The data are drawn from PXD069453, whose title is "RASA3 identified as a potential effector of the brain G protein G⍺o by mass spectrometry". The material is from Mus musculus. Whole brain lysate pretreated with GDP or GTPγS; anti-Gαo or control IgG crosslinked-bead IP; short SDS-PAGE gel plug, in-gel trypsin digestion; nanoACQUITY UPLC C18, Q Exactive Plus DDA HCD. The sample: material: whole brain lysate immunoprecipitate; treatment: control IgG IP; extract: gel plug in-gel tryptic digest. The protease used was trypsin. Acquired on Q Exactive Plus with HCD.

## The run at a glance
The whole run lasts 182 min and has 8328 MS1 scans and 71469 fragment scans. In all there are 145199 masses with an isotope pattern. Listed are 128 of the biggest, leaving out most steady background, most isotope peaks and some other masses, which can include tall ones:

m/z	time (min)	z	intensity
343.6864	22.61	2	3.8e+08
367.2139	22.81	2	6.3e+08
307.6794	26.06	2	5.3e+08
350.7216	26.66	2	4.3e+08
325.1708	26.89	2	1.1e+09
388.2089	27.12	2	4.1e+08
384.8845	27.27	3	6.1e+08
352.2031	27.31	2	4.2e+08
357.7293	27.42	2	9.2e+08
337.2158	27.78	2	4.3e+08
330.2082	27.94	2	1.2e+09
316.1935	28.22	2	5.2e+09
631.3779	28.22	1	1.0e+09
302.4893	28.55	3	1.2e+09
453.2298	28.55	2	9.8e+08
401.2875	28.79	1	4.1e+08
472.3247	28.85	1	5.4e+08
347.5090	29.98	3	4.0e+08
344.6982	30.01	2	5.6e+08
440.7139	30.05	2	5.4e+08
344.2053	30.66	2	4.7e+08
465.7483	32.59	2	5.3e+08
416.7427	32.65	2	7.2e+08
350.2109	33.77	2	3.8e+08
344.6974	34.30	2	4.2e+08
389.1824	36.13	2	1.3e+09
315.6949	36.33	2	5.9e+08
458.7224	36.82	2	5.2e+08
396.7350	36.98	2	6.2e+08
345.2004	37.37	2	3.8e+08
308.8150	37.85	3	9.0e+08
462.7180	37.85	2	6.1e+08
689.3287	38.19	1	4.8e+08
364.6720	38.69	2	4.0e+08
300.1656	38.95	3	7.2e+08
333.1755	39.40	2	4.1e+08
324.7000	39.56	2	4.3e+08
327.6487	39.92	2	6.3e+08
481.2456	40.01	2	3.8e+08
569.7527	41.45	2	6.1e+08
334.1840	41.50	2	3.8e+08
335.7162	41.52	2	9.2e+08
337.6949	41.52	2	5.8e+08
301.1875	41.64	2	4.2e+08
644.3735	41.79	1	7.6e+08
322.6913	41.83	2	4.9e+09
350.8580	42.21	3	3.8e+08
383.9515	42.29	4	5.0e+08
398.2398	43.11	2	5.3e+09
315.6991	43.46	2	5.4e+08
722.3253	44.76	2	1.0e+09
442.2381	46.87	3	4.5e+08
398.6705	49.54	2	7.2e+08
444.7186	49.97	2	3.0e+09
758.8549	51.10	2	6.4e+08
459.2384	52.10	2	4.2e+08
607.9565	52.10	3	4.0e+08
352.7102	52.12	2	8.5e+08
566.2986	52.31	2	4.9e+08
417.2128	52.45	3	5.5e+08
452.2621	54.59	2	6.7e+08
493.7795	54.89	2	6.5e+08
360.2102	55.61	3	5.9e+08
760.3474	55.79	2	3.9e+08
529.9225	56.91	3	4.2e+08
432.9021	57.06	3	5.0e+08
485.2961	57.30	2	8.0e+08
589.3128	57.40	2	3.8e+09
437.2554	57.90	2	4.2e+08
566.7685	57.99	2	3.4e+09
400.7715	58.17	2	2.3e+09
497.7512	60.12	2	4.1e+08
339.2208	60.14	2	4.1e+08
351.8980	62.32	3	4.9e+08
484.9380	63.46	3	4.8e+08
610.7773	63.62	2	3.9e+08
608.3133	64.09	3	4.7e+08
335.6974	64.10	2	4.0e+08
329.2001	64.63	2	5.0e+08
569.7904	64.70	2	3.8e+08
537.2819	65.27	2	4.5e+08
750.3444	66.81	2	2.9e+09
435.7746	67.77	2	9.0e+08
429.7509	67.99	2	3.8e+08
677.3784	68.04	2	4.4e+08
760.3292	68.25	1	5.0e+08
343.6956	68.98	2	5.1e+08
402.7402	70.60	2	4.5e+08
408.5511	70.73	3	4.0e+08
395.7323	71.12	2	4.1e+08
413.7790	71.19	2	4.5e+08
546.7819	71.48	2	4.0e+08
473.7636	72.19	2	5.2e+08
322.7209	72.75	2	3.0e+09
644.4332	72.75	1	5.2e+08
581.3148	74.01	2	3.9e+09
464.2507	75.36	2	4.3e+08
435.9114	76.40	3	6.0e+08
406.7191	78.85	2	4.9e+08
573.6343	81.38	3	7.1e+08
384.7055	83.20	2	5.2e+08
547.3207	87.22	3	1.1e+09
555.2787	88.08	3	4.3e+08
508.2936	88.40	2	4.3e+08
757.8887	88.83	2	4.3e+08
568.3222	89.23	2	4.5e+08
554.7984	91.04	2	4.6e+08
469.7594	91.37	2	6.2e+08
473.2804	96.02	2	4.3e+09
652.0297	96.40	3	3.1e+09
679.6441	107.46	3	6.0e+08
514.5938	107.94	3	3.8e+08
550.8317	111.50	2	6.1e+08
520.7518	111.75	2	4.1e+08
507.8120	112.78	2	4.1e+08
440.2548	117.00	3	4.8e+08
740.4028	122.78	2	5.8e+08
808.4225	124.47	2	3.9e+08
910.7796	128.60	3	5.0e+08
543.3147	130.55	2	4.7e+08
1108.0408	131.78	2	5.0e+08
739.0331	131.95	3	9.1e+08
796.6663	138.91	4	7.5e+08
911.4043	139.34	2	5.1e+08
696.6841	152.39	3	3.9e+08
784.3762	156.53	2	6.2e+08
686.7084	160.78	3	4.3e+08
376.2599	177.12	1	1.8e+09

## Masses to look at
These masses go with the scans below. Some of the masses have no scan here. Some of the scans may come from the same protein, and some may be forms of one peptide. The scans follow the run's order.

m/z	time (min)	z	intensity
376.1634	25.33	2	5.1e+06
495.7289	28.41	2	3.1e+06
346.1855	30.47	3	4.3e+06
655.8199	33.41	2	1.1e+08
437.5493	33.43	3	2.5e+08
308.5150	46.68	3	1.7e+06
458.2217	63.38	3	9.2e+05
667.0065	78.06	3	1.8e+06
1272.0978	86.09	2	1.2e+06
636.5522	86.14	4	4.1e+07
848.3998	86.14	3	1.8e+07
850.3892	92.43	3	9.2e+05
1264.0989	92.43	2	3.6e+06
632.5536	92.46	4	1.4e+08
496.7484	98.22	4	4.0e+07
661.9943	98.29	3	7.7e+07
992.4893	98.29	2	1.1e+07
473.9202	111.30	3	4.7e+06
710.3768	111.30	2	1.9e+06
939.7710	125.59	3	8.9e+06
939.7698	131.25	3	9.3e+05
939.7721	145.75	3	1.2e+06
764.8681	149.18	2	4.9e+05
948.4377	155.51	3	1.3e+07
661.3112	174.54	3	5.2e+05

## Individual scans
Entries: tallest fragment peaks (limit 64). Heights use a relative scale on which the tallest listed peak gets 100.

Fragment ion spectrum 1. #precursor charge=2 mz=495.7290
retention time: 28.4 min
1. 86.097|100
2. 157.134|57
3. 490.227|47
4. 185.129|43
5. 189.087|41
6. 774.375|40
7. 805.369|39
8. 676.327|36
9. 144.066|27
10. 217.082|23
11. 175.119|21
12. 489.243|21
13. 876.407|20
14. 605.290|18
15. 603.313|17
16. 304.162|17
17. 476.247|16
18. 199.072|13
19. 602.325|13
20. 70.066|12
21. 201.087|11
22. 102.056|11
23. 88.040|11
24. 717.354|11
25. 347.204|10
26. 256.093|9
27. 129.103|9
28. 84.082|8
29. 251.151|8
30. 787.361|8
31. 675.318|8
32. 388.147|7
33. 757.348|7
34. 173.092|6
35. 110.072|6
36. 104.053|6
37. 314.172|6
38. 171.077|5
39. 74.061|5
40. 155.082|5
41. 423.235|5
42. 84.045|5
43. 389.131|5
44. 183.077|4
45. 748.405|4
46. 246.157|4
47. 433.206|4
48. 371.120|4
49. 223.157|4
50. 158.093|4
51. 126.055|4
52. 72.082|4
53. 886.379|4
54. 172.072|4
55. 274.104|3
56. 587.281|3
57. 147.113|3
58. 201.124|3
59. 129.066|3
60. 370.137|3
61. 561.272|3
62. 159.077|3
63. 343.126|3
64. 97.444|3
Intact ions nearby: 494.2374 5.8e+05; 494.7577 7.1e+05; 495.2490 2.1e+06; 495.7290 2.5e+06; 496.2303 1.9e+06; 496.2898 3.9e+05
First choice: DTGNIGQ(deam)ER, 0.99
Assigned peaks:
74.061,imm T
84.045,imm E-H2O
86.097,imm L/I
88.040,a1
102.056,imm E
158.093,y1-NH3
159.077,internal TG
172.072,internal GN
175.119,y1
189.087,a2
199.072,b2-H2O
217.082,b2
256.093,b3-H2O
274.104,b3
304.162,y2
370.137,b4-H2O
371.120,b4-NH3
388.147,b4
433.206,y3
490.227,y4
603.313,y5
717.354,y6
757.348,y7-NH3
774.375,y7

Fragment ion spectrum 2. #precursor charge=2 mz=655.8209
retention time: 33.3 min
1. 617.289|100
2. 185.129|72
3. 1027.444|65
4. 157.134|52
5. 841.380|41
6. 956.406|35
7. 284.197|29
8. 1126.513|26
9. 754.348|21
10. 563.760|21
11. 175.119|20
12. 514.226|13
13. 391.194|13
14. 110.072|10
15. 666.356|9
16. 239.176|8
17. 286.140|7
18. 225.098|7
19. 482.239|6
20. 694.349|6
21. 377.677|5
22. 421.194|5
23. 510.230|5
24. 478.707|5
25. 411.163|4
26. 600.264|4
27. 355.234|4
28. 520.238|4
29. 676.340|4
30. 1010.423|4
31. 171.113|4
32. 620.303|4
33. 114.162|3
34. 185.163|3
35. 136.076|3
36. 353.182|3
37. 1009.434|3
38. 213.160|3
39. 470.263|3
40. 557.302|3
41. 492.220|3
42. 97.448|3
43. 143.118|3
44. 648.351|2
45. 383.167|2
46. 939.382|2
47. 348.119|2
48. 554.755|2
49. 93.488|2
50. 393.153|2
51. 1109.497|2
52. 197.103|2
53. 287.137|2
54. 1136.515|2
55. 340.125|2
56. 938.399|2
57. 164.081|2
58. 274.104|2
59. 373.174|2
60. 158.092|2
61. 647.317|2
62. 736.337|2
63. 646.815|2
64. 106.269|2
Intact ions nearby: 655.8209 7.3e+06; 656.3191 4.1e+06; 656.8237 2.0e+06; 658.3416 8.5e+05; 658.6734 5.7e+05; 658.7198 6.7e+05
First choice: ALVADSHPESER, 0.99
Assigned peaks:
110.072,imm H
143.118,internal VA-CO
157.134,a2
158.092,y1-NH3
171.113,internal VA
175.119,y1
185.129,b2
185.163,internal LV-CO
197.103,internal SH-CO
213.160,internal LV
225.098,internal SH
274.104,internal ADS
284.197,b3
286.140,internal VAD
287.137,y2-NH3
340.125,internal DSH
355.234,b4
373.174,internal VADS
377.677,y6 2+
391.194,y3
411.163,internal ADSH
421.194,y7 2+
470.263,b5
478.707,y8 2+
514.226,y9 2+
520.238,y4
554.755,y10-H2O 2+
563.760,y10 2+
600.264,y5-NH3
617.289,y5
620.303,y11 2+
646.815,p-H2O 2+
647.317,p-H2O 2+ isotope
666.356,a7
676.340,b7-H2O
694.349,b7
736.337,y6-H2O
754.348,y6
841.380,y7
938.399,y8-H2O
939.382,y8-NH3
956.406,y8
1009.434,y9-H2O
1010.423,y9-NH3
1027.444,y9
1126.513,y10
1136.515,b11

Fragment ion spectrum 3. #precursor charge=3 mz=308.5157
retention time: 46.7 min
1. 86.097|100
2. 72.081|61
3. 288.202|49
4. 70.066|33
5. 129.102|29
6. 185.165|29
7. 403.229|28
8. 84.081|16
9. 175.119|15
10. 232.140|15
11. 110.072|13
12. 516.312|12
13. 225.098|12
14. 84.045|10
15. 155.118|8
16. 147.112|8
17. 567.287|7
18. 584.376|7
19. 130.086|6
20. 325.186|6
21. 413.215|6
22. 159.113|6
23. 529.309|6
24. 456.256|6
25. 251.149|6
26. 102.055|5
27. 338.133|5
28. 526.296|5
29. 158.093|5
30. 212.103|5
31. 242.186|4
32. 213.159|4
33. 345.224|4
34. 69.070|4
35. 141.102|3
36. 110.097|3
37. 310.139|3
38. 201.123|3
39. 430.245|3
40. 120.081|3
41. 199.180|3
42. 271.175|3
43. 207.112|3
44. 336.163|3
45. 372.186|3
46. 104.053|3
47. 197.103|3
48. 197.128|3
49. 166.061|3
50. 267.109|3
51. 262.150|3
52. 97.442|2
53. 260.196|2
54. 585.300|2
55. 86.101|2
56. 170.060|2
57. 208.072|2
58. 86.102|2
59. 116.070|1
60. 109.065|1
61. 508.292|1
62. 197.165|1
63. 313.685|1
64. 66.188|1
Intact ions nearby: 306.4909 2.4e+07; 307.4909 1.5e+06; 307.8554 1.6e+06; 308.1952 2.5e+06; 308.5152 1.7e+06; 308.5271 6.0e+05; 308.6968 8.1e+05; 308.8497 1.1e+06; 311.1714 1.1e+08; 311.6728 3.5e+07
First choice: KLPEE(-h2o)LGR, 0.60; alternatively KLPE(-h2o)ELGR, 0.15
Assigned peaks for the leading candidate:
70.066,imm P
84.045,imm E-H2O
84.081,imm K-NH3
86.097,imm L/I
102.055,imm E
158.093,y1-NH3
175.119,y1
232.140,y2
242.186,b2
338.133,internal PEE(-h2o)
345.224,y3
456.256,y4
567.287,y5-H2O
585.300,y5

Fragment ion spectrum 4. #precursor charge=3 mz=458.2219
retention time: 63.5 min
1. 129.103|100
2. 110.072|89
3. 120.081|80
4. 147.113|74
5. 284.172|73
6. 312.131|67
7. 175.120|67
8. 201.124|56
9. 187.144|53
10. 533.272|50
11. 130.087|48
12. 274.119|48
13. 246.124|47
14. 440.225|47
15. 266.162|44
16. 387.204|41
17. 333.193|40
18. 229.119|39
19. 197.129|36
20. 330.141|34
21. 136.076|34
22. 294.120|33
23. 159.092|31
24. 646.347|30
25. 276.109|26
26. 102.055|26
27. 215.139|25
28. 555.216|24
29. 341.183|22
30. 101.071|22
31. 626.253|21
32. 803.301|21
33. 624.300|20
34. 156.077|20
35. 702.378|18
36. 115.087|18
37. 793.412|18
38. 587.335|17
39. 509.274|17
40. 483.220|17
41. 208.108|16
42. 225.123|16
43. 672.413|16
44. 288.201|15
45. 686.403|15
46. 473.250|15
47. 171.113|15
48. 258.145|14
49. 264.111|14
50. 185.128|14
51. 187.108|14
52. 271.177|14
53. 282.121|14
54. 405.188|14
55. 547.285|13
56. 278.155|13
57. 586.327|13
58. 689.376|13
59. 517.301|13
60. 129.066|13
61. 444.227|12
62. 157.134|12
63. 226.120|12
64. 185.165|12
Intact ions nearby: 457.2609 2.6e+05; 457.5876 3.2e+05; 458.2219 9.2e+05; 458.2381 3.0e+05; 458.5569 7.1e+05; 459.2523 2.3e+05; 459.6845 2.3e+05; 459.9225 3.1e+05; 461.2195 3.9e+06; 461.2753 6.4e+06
First choice: SGHSDAATIAEWK, 0.99
Assigned peaks:
102.055,imm E
110.072,imm H
129.103,y1-H2O
130.087,y1-NH3
147.113,y1
159.092,imm W
264.111,b3-H2O
282.121,b3
333.193,y2
444.227,y3-H2O
533.272,y4
555.216,b6
626.253,b7

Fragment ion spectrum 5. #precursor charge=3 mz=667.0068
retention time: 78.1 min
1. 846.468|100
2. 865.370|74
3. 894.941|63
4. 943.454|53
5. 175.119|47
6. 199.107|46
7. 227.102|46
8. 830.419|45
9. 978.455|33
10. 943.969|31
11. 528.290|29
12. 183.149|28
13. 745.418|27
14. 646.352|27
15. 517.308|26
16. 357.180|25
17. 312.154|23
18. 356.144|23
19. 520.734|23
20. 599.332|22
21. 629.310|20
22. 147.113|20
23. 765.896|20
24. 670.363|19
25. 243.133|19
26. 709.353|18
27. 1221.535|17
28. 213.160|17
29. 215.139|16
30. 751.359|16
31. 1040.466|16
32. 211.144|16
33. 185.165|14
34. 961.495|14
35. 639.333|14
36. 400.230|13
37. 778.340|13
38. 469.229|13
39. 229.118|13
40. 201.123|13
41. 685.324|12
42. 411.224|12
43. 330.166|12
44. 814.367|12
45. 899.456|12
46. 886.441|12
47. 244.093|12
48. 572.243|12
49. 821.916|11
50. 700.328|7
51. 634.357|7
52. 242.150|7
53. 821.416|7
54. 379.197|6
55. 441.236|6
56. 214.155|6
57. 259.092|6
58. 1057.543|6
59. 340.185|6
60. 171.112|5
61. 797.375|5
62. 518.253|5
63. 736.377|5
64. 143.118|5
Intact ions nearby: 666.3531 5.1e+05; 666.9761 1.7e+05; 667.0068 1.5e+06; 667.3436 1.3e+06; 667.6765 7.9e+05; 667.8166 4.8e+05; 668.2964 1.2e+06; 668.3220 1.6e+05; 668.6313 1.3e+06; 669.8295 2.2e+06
First choice: LPEELGRDQN(deam)TVETLQR, 0.98
Assigned peaks:
143.118,internal LG-CO
171.112,internal LG
175.119,y1
183.149,a2
199.107,internal PE-CO
201.123,internal TV
211.144,b2
214.155,internal LQ-CO
215.139,internal TL
227.102,internal PE
229.118,internal VE
242.150,internal LQ
243.133,internal EL
244.093,internal DQ
259.092,internal EE
312.154,internal TVE-H2O
330.166,internal TVE
340.185,b3
356.144,internal PEE
441.236,a4
469.229,b4
517.308,y4
629.310,y16 3+
639.333,b6
646.352,y5
709.353,y12 2+
745.418,y6
765.896,y13 2+
821.416,y14-H2O 2+
821.916,y14-H2O 2+ isotope
830.419,y14 2+
846.468,y7
894.941,y15 2+
943.454,y16 2+
961.495,y8

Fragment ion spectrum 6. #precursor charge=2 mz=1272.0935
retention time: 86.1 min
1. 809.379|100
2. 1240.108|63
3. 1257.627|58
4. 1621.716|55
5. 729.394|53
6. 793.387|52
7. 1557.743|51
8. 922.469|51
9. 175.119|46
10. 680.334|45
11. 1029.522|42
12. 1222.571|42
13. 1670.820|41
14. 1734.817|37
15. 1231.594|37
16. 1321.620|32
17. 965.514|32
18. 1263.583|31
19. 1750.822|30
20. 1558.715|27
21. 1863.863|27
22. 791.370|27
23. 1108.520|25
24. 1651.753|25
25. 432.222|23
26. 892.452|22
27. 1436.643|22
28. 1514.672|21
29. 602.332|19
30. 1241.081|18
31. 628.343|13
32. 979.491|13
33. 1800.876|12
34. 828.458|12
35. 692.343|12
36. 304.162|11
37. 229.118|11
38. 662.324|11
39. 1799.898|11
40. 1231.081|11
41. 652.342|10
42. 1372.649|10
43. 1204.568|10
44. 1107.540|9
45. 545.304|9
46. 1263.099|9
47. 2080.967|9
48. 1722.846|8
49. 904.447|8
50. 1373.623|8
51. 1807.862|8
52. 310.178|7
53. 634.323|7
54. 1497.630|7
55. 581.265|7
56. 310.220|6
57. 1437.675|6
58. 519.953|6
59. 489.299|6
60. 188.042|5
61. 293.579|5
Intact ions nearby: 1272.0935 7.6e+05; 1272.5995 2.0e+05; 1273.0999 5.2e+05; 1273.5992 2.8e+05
First choice: EVVAGSHELGQDYEHVTM(ox)LQER, 0.99
Assigned peaks:
175.119,y1
229.118,b2
304.162,y2
310.178,b3-H2O
432.222,y3
545.304,y4
628.343,y5-CH4SO
652.342,a7
662.324,b7-H2O
680.334,b7
692.343,y5
729.394,y6-CH4SO
791.370,b8-H2O
793.387,y6
809.379,b8
828.458,y7-CH4SO
892.452,y7
904.447,b9-H2O
922.469,b9
965.514,y8-CH4SO
979.491,b10
1029.522,y8
1107.540,b11
1108.520,y19 2+
1204.568,b12-H2O
1222.571,b12
1257.627,y10-CH4SO
1263.099,p-H2O 2+
1263.583,p-NH3 2+
1321.620,y10
1372.649,y11-CH4SO
1436.643,y11
1497.630,b14-NH3
1514.672,b14
1621.716,y13
1651.753,b15
1670.820,y14-CH4SO
1734.817,y14
1750.822,b16
1863.863,y15
2080.967,y18-CH4SO

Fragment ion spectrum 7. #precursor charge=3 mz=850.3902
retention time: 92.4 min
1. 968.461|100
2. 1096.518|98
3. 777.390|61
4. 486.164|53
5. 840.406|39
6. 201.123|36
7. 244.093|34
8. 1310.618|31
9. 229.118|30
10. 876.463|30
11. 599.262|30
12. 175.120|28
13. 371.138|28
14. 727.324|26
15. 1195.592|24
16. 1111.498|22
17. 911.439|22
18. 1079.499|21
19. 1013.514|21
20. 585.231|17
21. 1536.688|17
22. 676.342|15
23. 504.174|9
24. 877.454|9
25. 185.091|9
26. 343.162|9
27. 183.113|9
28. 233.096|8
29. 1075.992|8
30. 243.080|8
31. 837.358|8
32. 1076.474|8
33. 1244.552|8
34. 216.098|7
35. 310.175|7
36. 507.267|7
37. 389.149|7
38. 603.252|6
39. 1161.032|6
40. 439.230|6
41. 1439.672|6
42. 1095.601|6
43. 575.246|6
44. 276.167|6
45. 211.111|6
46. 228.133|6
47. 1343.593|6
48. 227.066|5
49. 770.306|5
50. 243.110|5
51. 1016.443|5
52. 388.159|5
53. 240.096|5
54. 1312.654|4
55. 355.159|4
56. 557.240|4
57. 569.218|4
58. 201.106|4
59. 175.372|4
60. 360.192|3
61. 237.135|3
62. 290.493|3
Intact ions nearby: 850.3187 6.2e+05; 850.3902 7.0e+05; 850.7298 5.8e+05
First choice: EVVAGSHELGQDYEHVTMLQER plus a sodium ion in place of a proton (+21.982 Da), site not determined, 0.40
Assigned peaks:
175.120,y1
201.123,a2
211.111,b2-H2O
216.098,internal AGS
228.133,internal VAG
229.118,b2
310.175,b3-H2O
507.267,y8 2+
676.342,y5
777.390,y6
837.358,b15 2+
876.463,y7
1013.514,y8
1075.992,y18 2+
1111.498,y19 2+
1161.032,y20 2+
1244.552,b12

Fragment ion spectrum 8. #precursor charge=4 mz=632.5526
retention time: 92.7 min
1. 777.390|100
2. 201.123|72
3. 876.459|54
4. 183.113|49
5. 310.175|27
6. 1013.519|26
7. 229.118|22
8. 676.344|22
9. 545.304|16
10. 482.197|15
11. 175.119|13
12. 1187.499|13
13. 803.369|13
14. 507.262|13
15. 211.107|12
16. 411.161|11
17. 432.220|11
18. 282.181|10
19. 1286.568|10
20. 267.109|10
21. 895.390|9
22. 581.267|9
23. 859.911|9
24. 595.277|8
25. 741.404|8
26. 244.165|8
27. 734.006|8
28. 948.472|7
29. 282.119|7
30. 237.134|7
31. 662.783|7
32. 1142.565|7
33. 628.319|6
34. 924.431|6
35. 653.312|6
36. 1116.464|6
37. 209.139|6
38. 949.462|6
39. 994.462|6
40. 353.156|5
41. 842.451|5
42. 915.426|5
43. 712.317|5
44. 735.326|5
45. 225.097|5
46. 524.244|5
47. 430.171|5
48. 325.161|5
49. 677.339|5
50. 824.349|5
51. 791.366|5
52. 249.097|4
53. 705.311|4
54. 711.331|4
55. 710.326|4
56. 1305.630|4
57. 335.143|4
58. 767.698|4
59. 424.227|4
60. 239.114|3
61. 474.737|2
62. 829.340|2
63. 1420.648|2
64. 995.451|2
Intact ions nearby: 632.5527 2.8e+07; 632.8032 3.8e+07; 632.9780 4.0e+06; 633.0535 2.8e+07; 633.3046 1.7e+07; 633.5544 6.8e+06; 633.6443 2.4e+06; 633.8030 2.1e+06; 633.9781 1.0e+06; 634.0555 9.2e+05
Relative to scan 6, this peptide measures about 15.99 Da lighter. Recurring here: that scan's b2, y1, y3 and y4. Shifted by that mass: that scan's y5 to 676.344, y6 to 777.390, y7 to 876.459, y8 to 1013.519, y10 to 1305.630.
First choice: EVVAGSHELGQDYEHVTMLQER, 0.99
Assigned peaks:
175.119,y1
201.123,a2
209.139,internal HV-CO
211.107,b2-H2O
225.097,internal SH
229.118,b2
237.134,internal HV
239.114,internal HE-CO
249.097,internal HE-H2O
267.109,internal HE
282.119,internal GSH
310.175,b3-H2O
353.156,internal AGSH
411.161,internal GSHE
430.171,internal YEH
432.220,y3
507.262,y8 2+
545.304,y4
653.312,y10 2+
676.344,y5
710.326,y18 3+
734.006,y19 3+
777.390,y6
791.366,b8-H2O
803.369,y13 2+
859.911,y14 2+
876.459,y7
915.426,y15-H2O 2+
924.431,y15 2+
1013.519,y8
1142.565,y9
1305.630,y10
1420.648,y11

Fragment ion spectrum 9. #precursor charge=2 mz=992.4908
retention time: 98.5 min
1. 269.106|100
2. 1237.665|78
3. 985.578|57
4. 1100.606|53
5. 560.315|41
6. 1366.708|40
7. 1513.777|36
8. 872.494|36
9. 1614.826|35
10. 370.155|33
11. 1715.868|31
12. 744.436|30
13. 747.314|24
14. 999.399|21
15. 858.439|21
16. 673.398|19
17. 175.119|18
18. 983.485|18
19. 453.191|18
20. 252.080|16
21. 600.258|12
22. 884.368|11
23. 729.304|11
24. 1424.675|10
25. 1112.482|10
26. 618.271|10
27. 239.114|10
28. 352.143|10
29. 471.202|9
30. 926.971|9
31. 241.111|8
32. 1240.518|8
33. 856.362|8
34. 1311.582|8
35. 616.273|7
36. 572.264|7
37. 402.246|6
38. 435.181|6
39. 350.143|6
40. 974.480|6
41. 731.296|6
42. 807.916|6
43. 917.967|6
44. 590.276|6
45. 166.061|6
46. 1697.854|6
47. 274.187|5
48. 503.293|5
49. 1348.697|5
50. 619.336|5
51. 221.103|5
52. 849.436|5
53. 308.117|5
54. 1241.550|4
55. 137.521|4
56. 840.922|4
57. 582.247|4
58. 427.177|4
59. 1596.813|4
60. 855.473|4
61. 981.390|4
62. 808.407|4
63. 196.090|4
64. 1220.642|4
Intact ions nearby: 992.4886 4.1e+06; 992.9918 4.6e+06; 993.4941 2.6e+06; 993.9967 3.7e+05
First choice: MHTTFEHDIQALGTQVR, 0.99
Assigned peaks:
175.119,y1
221.103,internal HT-H2O
239.114,internal HT
241.111,a2
269.106,b2
274.187,y2
352.143,b3-H2O
370.155,b3
402.246,y3
453.191,b4-H2O
471.202,b4
503.293,y4
560.315,y5
590.276,a5
600.258,b5-H2O
618.271,b5
619.336,y11 2+
673.398,y6
729.304,b6-H2O
744.436,y7
747.314,b6
807.916,y14 2+
849.436,y15-H2O 2+
855.473,y8-NH3
858.439,y15 2+
872.494,y8
884.368,b7
917.967,y16-H2O 2+
926.971,y16 2+
981.390,b8-H2O
983.485,p-H2O 2+
985.578,y9
999.399,b8
1100.606,y10
1112.482,b9
1220.642,y11-NH3
1237.665,y11
1311.582,b11
1348.697,y12-H2O
1366.708,y12
1424.675,b12
1513.777,y13
1596.813,y14-H2O
1614.826,y14
1697.854,y15-H2O
1715.868,y15

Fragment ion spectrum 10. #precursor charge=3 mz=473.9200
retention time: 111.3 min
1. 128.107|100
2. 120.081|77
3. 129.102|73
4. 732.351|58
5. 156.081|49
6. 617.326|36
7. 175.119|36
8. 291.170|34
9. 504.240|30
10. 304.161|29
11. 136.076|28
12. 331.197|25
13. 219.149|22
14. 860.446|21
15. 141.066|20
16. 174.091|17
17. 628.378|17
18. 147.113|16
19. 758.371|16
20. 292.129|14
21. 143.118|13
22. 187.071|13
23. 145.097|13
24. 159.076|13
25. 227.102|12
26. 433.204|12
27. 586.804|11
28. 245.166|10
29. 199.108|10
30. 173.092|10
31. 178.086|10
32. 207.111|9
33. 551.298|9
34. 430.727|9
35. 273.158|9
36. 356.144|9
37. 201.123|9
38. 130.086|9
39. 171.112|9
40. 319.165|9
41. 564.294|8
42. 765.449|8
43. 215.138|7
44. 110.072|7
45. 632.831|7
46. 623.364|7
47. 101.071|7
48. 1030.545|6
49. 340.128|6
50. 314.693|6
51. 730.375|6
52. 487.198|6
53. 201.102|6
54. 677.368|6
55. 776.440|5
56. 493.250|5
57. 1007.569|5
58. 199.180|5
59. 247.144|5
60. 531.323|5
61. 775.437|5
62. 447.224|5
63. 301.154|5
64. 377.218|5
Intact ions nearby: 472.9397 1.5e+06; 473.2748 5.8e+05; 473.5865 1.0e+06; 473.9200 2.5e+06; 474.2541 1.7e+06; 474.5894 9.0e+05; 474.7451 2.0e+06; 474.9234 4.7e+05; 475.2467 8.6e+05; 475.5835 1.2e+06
First choice: (ac)-LYAGLKDLAEER, 0.85
Assigned peaks:
128.107,a1
136.076,imm Y
143.118,internal GL-CO
171.112,internal GL
175.119,y1
291.170,a2
292.129,internal YAG
301.154,b2-H2O
304.161,y2
319.165,b2
430.727,y7 2+
433.204,y3
447.224,b4
504.240,y4
551.298,y10 2+
617.326,y5
632.831,y11 2+
732.351,y6
860.446,y7
1030.545,y9

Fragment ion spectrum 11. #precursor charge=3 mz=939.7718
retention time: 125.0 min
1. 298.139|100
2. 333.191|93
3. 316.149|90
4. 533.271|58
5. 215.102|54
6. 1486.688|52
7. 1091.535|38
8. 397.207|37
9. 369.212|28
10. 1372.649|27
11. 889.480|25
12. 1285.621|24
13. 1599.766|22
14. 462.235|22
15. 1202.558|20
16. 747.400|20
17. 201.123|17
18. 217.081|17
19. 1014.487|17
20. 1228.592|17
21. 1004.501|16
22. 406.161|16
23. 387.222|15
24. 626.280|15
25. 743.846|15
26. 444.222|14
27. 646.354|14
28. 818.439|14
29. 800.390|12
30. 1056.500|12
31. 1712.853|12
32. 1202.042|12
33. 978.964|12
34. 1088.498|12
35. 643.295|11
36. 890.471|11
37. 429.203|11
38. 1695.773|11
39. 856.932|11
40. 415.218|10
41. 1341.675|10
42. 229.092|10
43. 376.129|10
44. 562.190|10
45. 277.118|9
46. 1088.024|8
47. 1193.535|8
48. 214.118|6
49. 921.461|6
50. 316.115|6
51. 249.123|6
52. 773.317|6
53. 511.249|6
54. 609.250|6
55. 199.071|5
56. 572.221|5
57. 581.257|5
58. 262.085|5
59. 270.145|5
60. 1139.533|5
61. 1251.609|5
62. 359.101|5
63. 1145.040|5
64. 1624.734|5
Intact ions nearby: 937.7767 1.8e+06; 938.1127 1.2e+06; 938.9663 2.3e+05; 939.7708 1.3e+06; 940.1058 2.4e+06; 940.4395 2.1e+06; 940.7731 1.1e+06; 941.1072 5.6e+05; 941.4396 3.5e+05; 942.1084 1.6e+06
First choice: VDTVNNM(ox)ADELINSGHSDAATIAEWK, 0.99
Assigned peaks:
199.071,internal DT-H2O
201.123,internal TV
214.118,internal VN
215.102,b2
217.081,internal DT
229.092,internal NN
262.085,internal NM(ox)
298.139,b3-H2O
316.115,internal ADE
316.149,b3
333.191,y2
376.129,internal NNM(ox)
387.222,a4
397.207,b4-H2O
415.218,b4
444.222,y3-H2O
462.235,y3
511.249,b5-H2O
533.271,y4
626.280,b6-NH3
643.295,b6
646.354,y5
743.846,y14 2+
747.400,y6
773.317,b7-NH3
800.390,y15 2+
818.439,y7
856.932,y16 2+
889.480,y8
921.461,y17 2+
978.964,y18 2+
1004.501,y9
1014.487,y19 2+
1091.535,y10
1193.535,y22-NH3 2+
1202.042,y22 2+
1228.592,y11
1285.621,y12
1372.649,y13
1486.688,y14
1599.766,y15
1712.853,y16

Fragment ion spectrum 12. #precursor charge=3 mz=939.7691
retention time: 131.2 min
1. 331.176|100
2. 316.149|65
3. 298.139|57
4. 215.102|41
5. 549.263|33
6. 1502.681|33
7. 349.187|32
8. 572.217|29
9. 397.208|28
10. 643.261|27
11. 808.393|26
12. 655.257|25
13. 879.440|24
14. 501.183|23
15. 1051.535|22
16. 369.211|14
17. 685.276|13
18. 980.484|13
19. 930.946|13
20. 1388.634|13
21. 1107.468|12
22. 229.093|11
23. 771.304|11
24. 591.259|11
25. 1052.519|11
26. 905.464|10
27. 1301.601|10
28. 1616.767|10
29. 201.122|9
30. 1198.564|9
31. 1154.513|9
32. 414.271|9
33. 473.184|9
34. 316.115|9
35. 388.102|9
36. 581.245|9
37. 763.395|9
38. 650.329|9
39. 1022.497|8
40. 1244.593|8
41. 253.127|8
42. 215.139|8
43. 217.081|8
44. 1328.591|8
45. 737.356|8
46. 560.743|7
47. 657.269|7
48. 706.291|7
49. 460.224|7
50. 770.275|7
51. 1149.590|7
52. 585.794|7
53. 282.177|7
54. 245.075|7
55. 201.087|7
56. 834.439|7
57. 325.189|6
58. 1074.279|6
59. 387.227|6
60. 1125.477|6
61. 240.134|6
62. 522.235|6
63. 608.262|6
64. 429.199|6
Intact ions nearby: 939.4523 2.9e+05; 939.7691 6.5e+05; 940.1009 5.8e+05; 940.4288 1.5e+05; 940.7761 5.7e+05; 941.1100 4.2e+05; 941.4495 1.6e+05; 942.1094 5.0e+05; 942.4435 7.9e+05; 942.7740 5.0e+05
First choice: VDTVNNMADELINSGHSDAATIAEW(ox)K, 0.75
Assigned peaks:
215.102,b2
298.139,b3-H2O
316.115,internal ADE
316.149,b3
331.176,y2-H2O
349.187,y2
397.208,b4-H2O
429.199,internal ADEL
460.224,y3-H2O
549.263,y4
763.395,y6
808.393,y15 2+
834.439,y7
905.464,y8
1022.497,y19 2+
1244.593,y11
1301.601,y12
1388.634,y13
1502.681,y14

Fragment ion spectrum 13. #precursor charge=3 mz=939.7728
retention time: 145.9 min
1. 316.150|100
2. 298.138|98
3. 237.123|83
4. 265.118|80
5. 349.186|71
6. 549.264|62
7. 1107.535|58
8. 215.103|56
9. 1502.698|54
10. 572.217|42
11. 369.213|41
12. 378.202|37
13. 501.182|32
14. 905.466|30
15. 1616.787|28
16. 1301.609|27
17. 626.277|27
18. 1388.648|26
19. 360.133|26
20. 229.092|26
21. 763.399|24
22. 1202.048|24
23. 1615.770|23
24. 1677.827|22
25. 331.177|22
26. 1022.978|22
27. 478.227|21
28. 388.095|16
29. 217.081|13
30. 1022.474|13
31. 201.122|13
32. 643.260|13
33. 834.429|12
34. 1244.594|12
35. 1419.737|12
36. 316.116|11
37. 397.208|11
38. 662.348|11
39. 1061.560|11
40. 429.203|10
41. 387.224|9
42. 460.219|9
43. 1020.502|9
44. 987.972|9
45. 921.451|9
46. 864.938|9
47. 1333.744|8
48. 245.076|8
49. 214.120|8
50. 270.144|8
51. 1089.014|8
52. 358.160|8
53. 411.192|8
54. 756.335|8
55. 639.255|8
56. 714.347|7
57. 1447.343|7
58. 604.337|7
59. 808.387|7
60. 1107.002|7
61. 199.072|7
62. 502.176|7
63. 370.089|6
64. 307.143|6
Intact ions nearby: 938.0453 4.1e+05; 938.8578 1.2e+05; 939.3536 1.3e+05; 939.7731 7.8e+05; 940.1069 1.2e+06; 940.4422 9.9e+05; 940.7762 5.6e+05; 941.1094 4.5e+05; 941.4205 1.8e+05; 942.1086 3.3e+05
Same precursor as scan 11, but 21 min later. A modification may sit on another residue here, which would move the fragments between the two sites. Shared peaks include scan 11's b2, b3 and y22 2+.
First choice: VDTVNNMADELINSGHSDAATIAEW(ox)K, 0.75
Assigned peaks:
199.072,internal DT-H2O
201.122,internal TV
214.120,internal VN
215.103,b2
217.081,internal DT
229.092,internal NN
245.076,internal DE
298.138,b3-H2O
316.116,internal ADE
316.150,b3
331.177,y2-H2O
349.186,y2
358.160,internal DEL
360.133,internal NNM
397.208,b4-H2O
460.219,y3-H2O
478.227,y3
549.264,y4
626.277,b6-NH3
662.348,y5
756.335,b7-H2O
763.399,y6
808.387,y15 2+
834.429,y7
864.938,y16 2+
905.466,y8
1020.502,y9
1022.474,y19 2+
1022.978,y19 2+ isotope
1107.535,y10
1202.048,y22 2+
1244.594,y11
1301.609,y12
1388.648,y13
1502.698,y14
1615.770,y15
1616.787,y15 isotope

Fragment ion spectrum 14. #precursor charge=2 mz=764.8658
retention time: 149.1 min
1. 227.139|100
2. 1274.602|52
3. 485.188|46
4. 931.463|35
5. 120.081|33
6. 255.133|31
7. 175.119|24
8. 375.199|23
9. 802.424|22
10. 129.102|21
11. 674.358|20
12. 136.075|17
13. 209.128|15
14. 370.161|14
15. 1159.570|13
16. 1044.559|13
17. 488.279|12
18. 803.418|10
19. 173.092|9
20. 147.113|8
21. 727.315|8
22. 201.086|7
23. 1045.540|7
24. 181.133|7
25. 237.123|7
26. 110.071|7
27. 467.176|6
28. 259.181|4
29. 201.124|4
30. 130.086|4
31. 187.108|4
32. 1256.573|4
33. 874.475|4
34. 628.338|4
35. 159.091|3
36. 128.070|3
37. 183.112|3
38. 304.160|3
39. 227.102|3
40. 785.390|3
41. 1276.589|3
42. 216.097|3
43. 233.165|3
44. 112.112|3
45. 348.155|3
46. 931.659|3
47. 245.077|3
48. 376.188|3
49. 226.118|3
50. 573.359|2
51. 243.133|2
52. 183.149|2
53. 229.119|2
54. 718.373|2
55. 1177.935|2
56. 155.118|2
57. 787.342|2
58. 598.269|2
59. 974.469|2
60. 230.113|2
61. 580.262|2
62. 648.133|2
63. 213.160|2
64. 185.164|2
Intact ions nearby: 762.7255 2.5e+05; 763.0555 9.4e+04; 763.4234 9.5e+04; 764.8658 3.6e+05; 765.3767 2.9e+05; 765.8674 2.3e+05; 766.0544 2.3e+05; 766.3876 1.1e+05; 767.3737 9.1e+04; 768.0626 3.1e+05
First choice: (+26)-EVDDLEQWIAER, 0.85
Assigned peaks:
128.070,a1
159.091,imm W
173.092,internal AE-CO
175.119,y1
201.086,internal AE
201.124,internal DL-CO
227.139,a2
229.119,internal DL
237.123,b2-H2O
243.133,internal LE
255.133,b2
304.160,y2
370.161,b3
375.199,y3
467.176,b4-H2O
485.188,b4
488.279,y4
580.262,b5-H2O
598.269,b5
674.358,y5
727.315,b6
785.390,y6-NH3
802.424,y6
931.463,y7
1044.559,y8
1159.570,y9
1256.573,y10-H2O
1274.602,y10

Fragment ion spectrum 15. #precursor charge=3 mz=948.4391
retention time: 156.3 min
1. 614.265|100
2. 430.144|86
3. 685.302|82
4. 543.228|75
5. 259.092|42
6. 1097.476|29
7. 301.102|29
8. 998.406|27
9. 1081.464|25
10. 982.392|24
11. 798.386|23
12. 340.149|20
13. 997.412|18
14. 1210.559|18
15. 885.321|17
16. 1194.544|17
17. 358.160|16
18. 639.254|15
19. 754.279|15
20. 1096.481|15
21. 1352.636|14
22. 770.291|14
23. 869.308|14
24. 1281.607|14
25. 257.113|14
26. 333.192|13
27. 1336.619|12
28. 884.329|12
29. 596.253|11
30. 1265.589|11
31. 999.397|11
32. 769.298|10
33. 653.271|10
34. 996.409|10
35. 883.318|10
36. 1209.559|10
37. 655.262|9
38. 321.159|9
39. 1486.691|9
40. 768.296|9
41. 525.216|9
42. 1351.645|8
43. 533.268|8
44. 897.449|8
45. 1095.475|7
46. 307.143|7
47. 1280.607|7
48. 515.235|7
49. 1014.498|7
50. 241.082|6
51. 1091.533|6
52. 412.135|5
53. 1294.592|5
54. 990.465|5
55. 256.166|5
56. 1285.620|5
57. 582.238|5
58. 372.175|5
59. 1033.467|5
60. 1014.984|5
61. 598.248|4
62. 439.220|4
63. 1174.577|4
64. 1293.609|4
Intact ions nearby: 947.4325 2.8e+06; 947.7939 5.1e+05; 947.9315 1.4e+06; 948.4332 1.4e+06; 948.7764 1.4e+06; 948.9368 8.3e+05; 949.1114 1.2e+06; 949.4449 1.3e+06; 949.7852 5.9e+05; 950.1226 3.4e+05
First choice: (ac)-VDTVNNMADELINSGHSDAATIAEWK, 0.40
Assigned peaks:
257.113,b2
333.192,y2
340.149,b3-H2O
358.160,b3
439.220,b4-H2O
533.268,y4
685.302,b6
1014.498,y19 2+
1091.533,y10
1285.620,y12
1486.691,y14

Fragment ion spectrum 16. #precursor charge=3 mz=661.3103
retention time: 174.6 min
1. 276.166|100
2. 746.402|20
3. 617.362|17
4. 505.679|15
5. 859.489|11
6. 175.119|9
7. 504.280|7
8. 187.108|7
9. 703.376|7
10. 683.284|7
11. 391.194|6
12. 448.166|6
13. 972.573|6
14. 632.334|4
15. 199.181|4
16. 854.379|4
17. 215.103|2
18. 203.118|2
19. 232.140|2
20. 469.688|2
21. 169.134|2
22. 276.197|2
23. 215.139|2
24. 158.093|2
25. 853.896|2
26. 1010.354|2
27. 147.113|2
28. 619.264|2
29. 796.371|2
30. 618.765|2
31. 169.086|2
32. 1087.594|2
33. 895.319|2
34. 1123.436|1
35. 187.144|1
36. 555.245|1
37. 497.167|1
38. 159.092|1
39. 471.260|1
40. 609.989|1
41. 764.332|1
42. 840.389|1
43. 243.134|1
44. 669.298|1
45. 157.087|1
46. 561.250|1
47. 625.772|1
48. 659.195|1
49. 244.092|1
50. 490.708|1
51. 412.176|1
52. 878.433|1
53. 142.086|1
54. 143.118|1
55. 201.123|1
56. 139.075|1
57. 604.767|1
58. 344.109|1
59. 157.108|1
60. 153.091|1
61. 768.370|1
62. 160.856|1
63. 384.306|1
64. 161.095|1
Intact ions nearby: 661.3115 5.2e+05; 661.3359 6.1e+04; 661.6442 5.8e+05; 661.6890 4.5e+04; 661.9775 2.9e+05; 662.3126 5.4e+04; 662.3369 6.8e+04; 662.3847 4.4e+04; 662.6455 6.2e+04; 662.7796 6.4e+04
First choice: DGLNEAWADLLELIDTR with a calcium ion in place of two protons (+37.947 Da) (unlocalised), 0.90
Assigned peaks:
157.108,y1-H2O
158.093,y1-NH3
159.092,imm W
175.119,y1
215.139,internal LE-CO
243.134,internal LE
244.092,internal NE
276.166,y2
391.194,y3
504.280,y4
617.362,y5
746.402,y6
859.489,y7
895.319,b8
972.573,y8
1010.354,b9
1087.594,y9
1123.436,b10

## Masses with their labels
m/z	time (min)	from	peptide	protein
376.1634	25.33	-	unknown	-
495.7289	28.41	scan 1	DTGNIGQ(deam)ER	Sptbn1
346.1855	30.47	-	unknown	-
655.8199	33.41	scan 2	ALVADSHPESER	Sptbn1
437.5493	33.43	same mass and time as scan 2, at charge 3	ALVADSHPESER	Sptbn1
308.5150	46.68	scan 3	KLPEE(-h2o)LGR (uncertain)	Sptbn1, if the peptide is right
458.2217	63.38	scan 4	SGHSDAATIAEWK	Sptbn1
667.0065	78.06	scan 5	LPEELGRDQN(deam)TVETLQR	Sptbn1
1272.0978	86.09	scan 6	EVVAGSHELGQDYEHVTM(ox)LQER	Sptbn1
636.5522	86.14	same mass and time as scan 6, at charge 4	EVVAGSHELGQDYEHVTM(ox)LQER	Sptbn1
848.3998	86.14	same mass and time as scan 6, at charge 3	EVVAGSHELGQDYEHVTM(ox)LQER	Sptbn1
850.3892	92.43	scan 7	EVVAGSHELGQDYEHVTMLQER with a sodium ion in place of a proton (+21.982 Da) (unlocalised) (only a guess)	Sptbn1, if the peptide is right
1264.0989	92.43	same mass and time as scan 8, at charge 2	EVVAGSHELGQDYEHVTMLQER	Sptbn1
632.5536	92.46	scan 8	EVVAGSHELGQDYEHVTMLQER	Sptbn1
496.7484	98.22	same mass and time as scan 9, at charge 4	MHTTFEHDIQALGTQVR	Sptbn1
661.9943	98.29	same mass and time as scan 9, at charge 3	MHTTFEHDIQALGTQVR	Sptbn1
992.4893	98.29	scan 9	MHTTFEHDIQALGTQVR	Sptbn1
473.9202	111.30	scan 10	(ac)-LYAGLKDLAEER	Sptbn1
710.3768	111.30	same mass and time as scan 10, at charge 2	(ac)-LYAGLKDLAEER	Sptbn1
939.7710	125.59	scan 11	VDTVNNM(ox)ADELINSGHSDAATIAEWK	Sptbn1
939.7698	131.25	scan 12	VDTVNNMADELINSGHSDAATIAEW(ox)K (uncertain)	Sptbn1, if the peptide is right
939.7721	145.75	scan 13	VDTVNNMADELINSGHSDAATIAEW(ox)K (uncertain)	Sptbn1, if the peptide is right
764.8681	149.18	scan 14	(+26)-EVDDLEQWIAER	Sptbn1
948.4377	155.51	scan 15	(ac)-VDTVNNMADELINSGHSDAATIAEWK (only a guess)	Sptbn1, if the peptide is right
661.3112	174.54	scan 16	DGLNEAWADLLELIDTR + a calcium ion in place of two protons (+37.947 Da) (site open)	Sptbn1

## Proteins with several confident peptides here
- Scans 1, 2, 4, 5, 6, 8, 9, 10, 11, 14 and 16: 10 peptides of Spectrin beta chain, non-erythrocytic 1 (Sptbn1, Q62261). These scans cover residues 1657-1668, 1679-1690, 1706-1739, 1746-1797 and 1828-1861 of its 2363 residues. Scans 3, 7, 12, 13 and 15 may belong here too.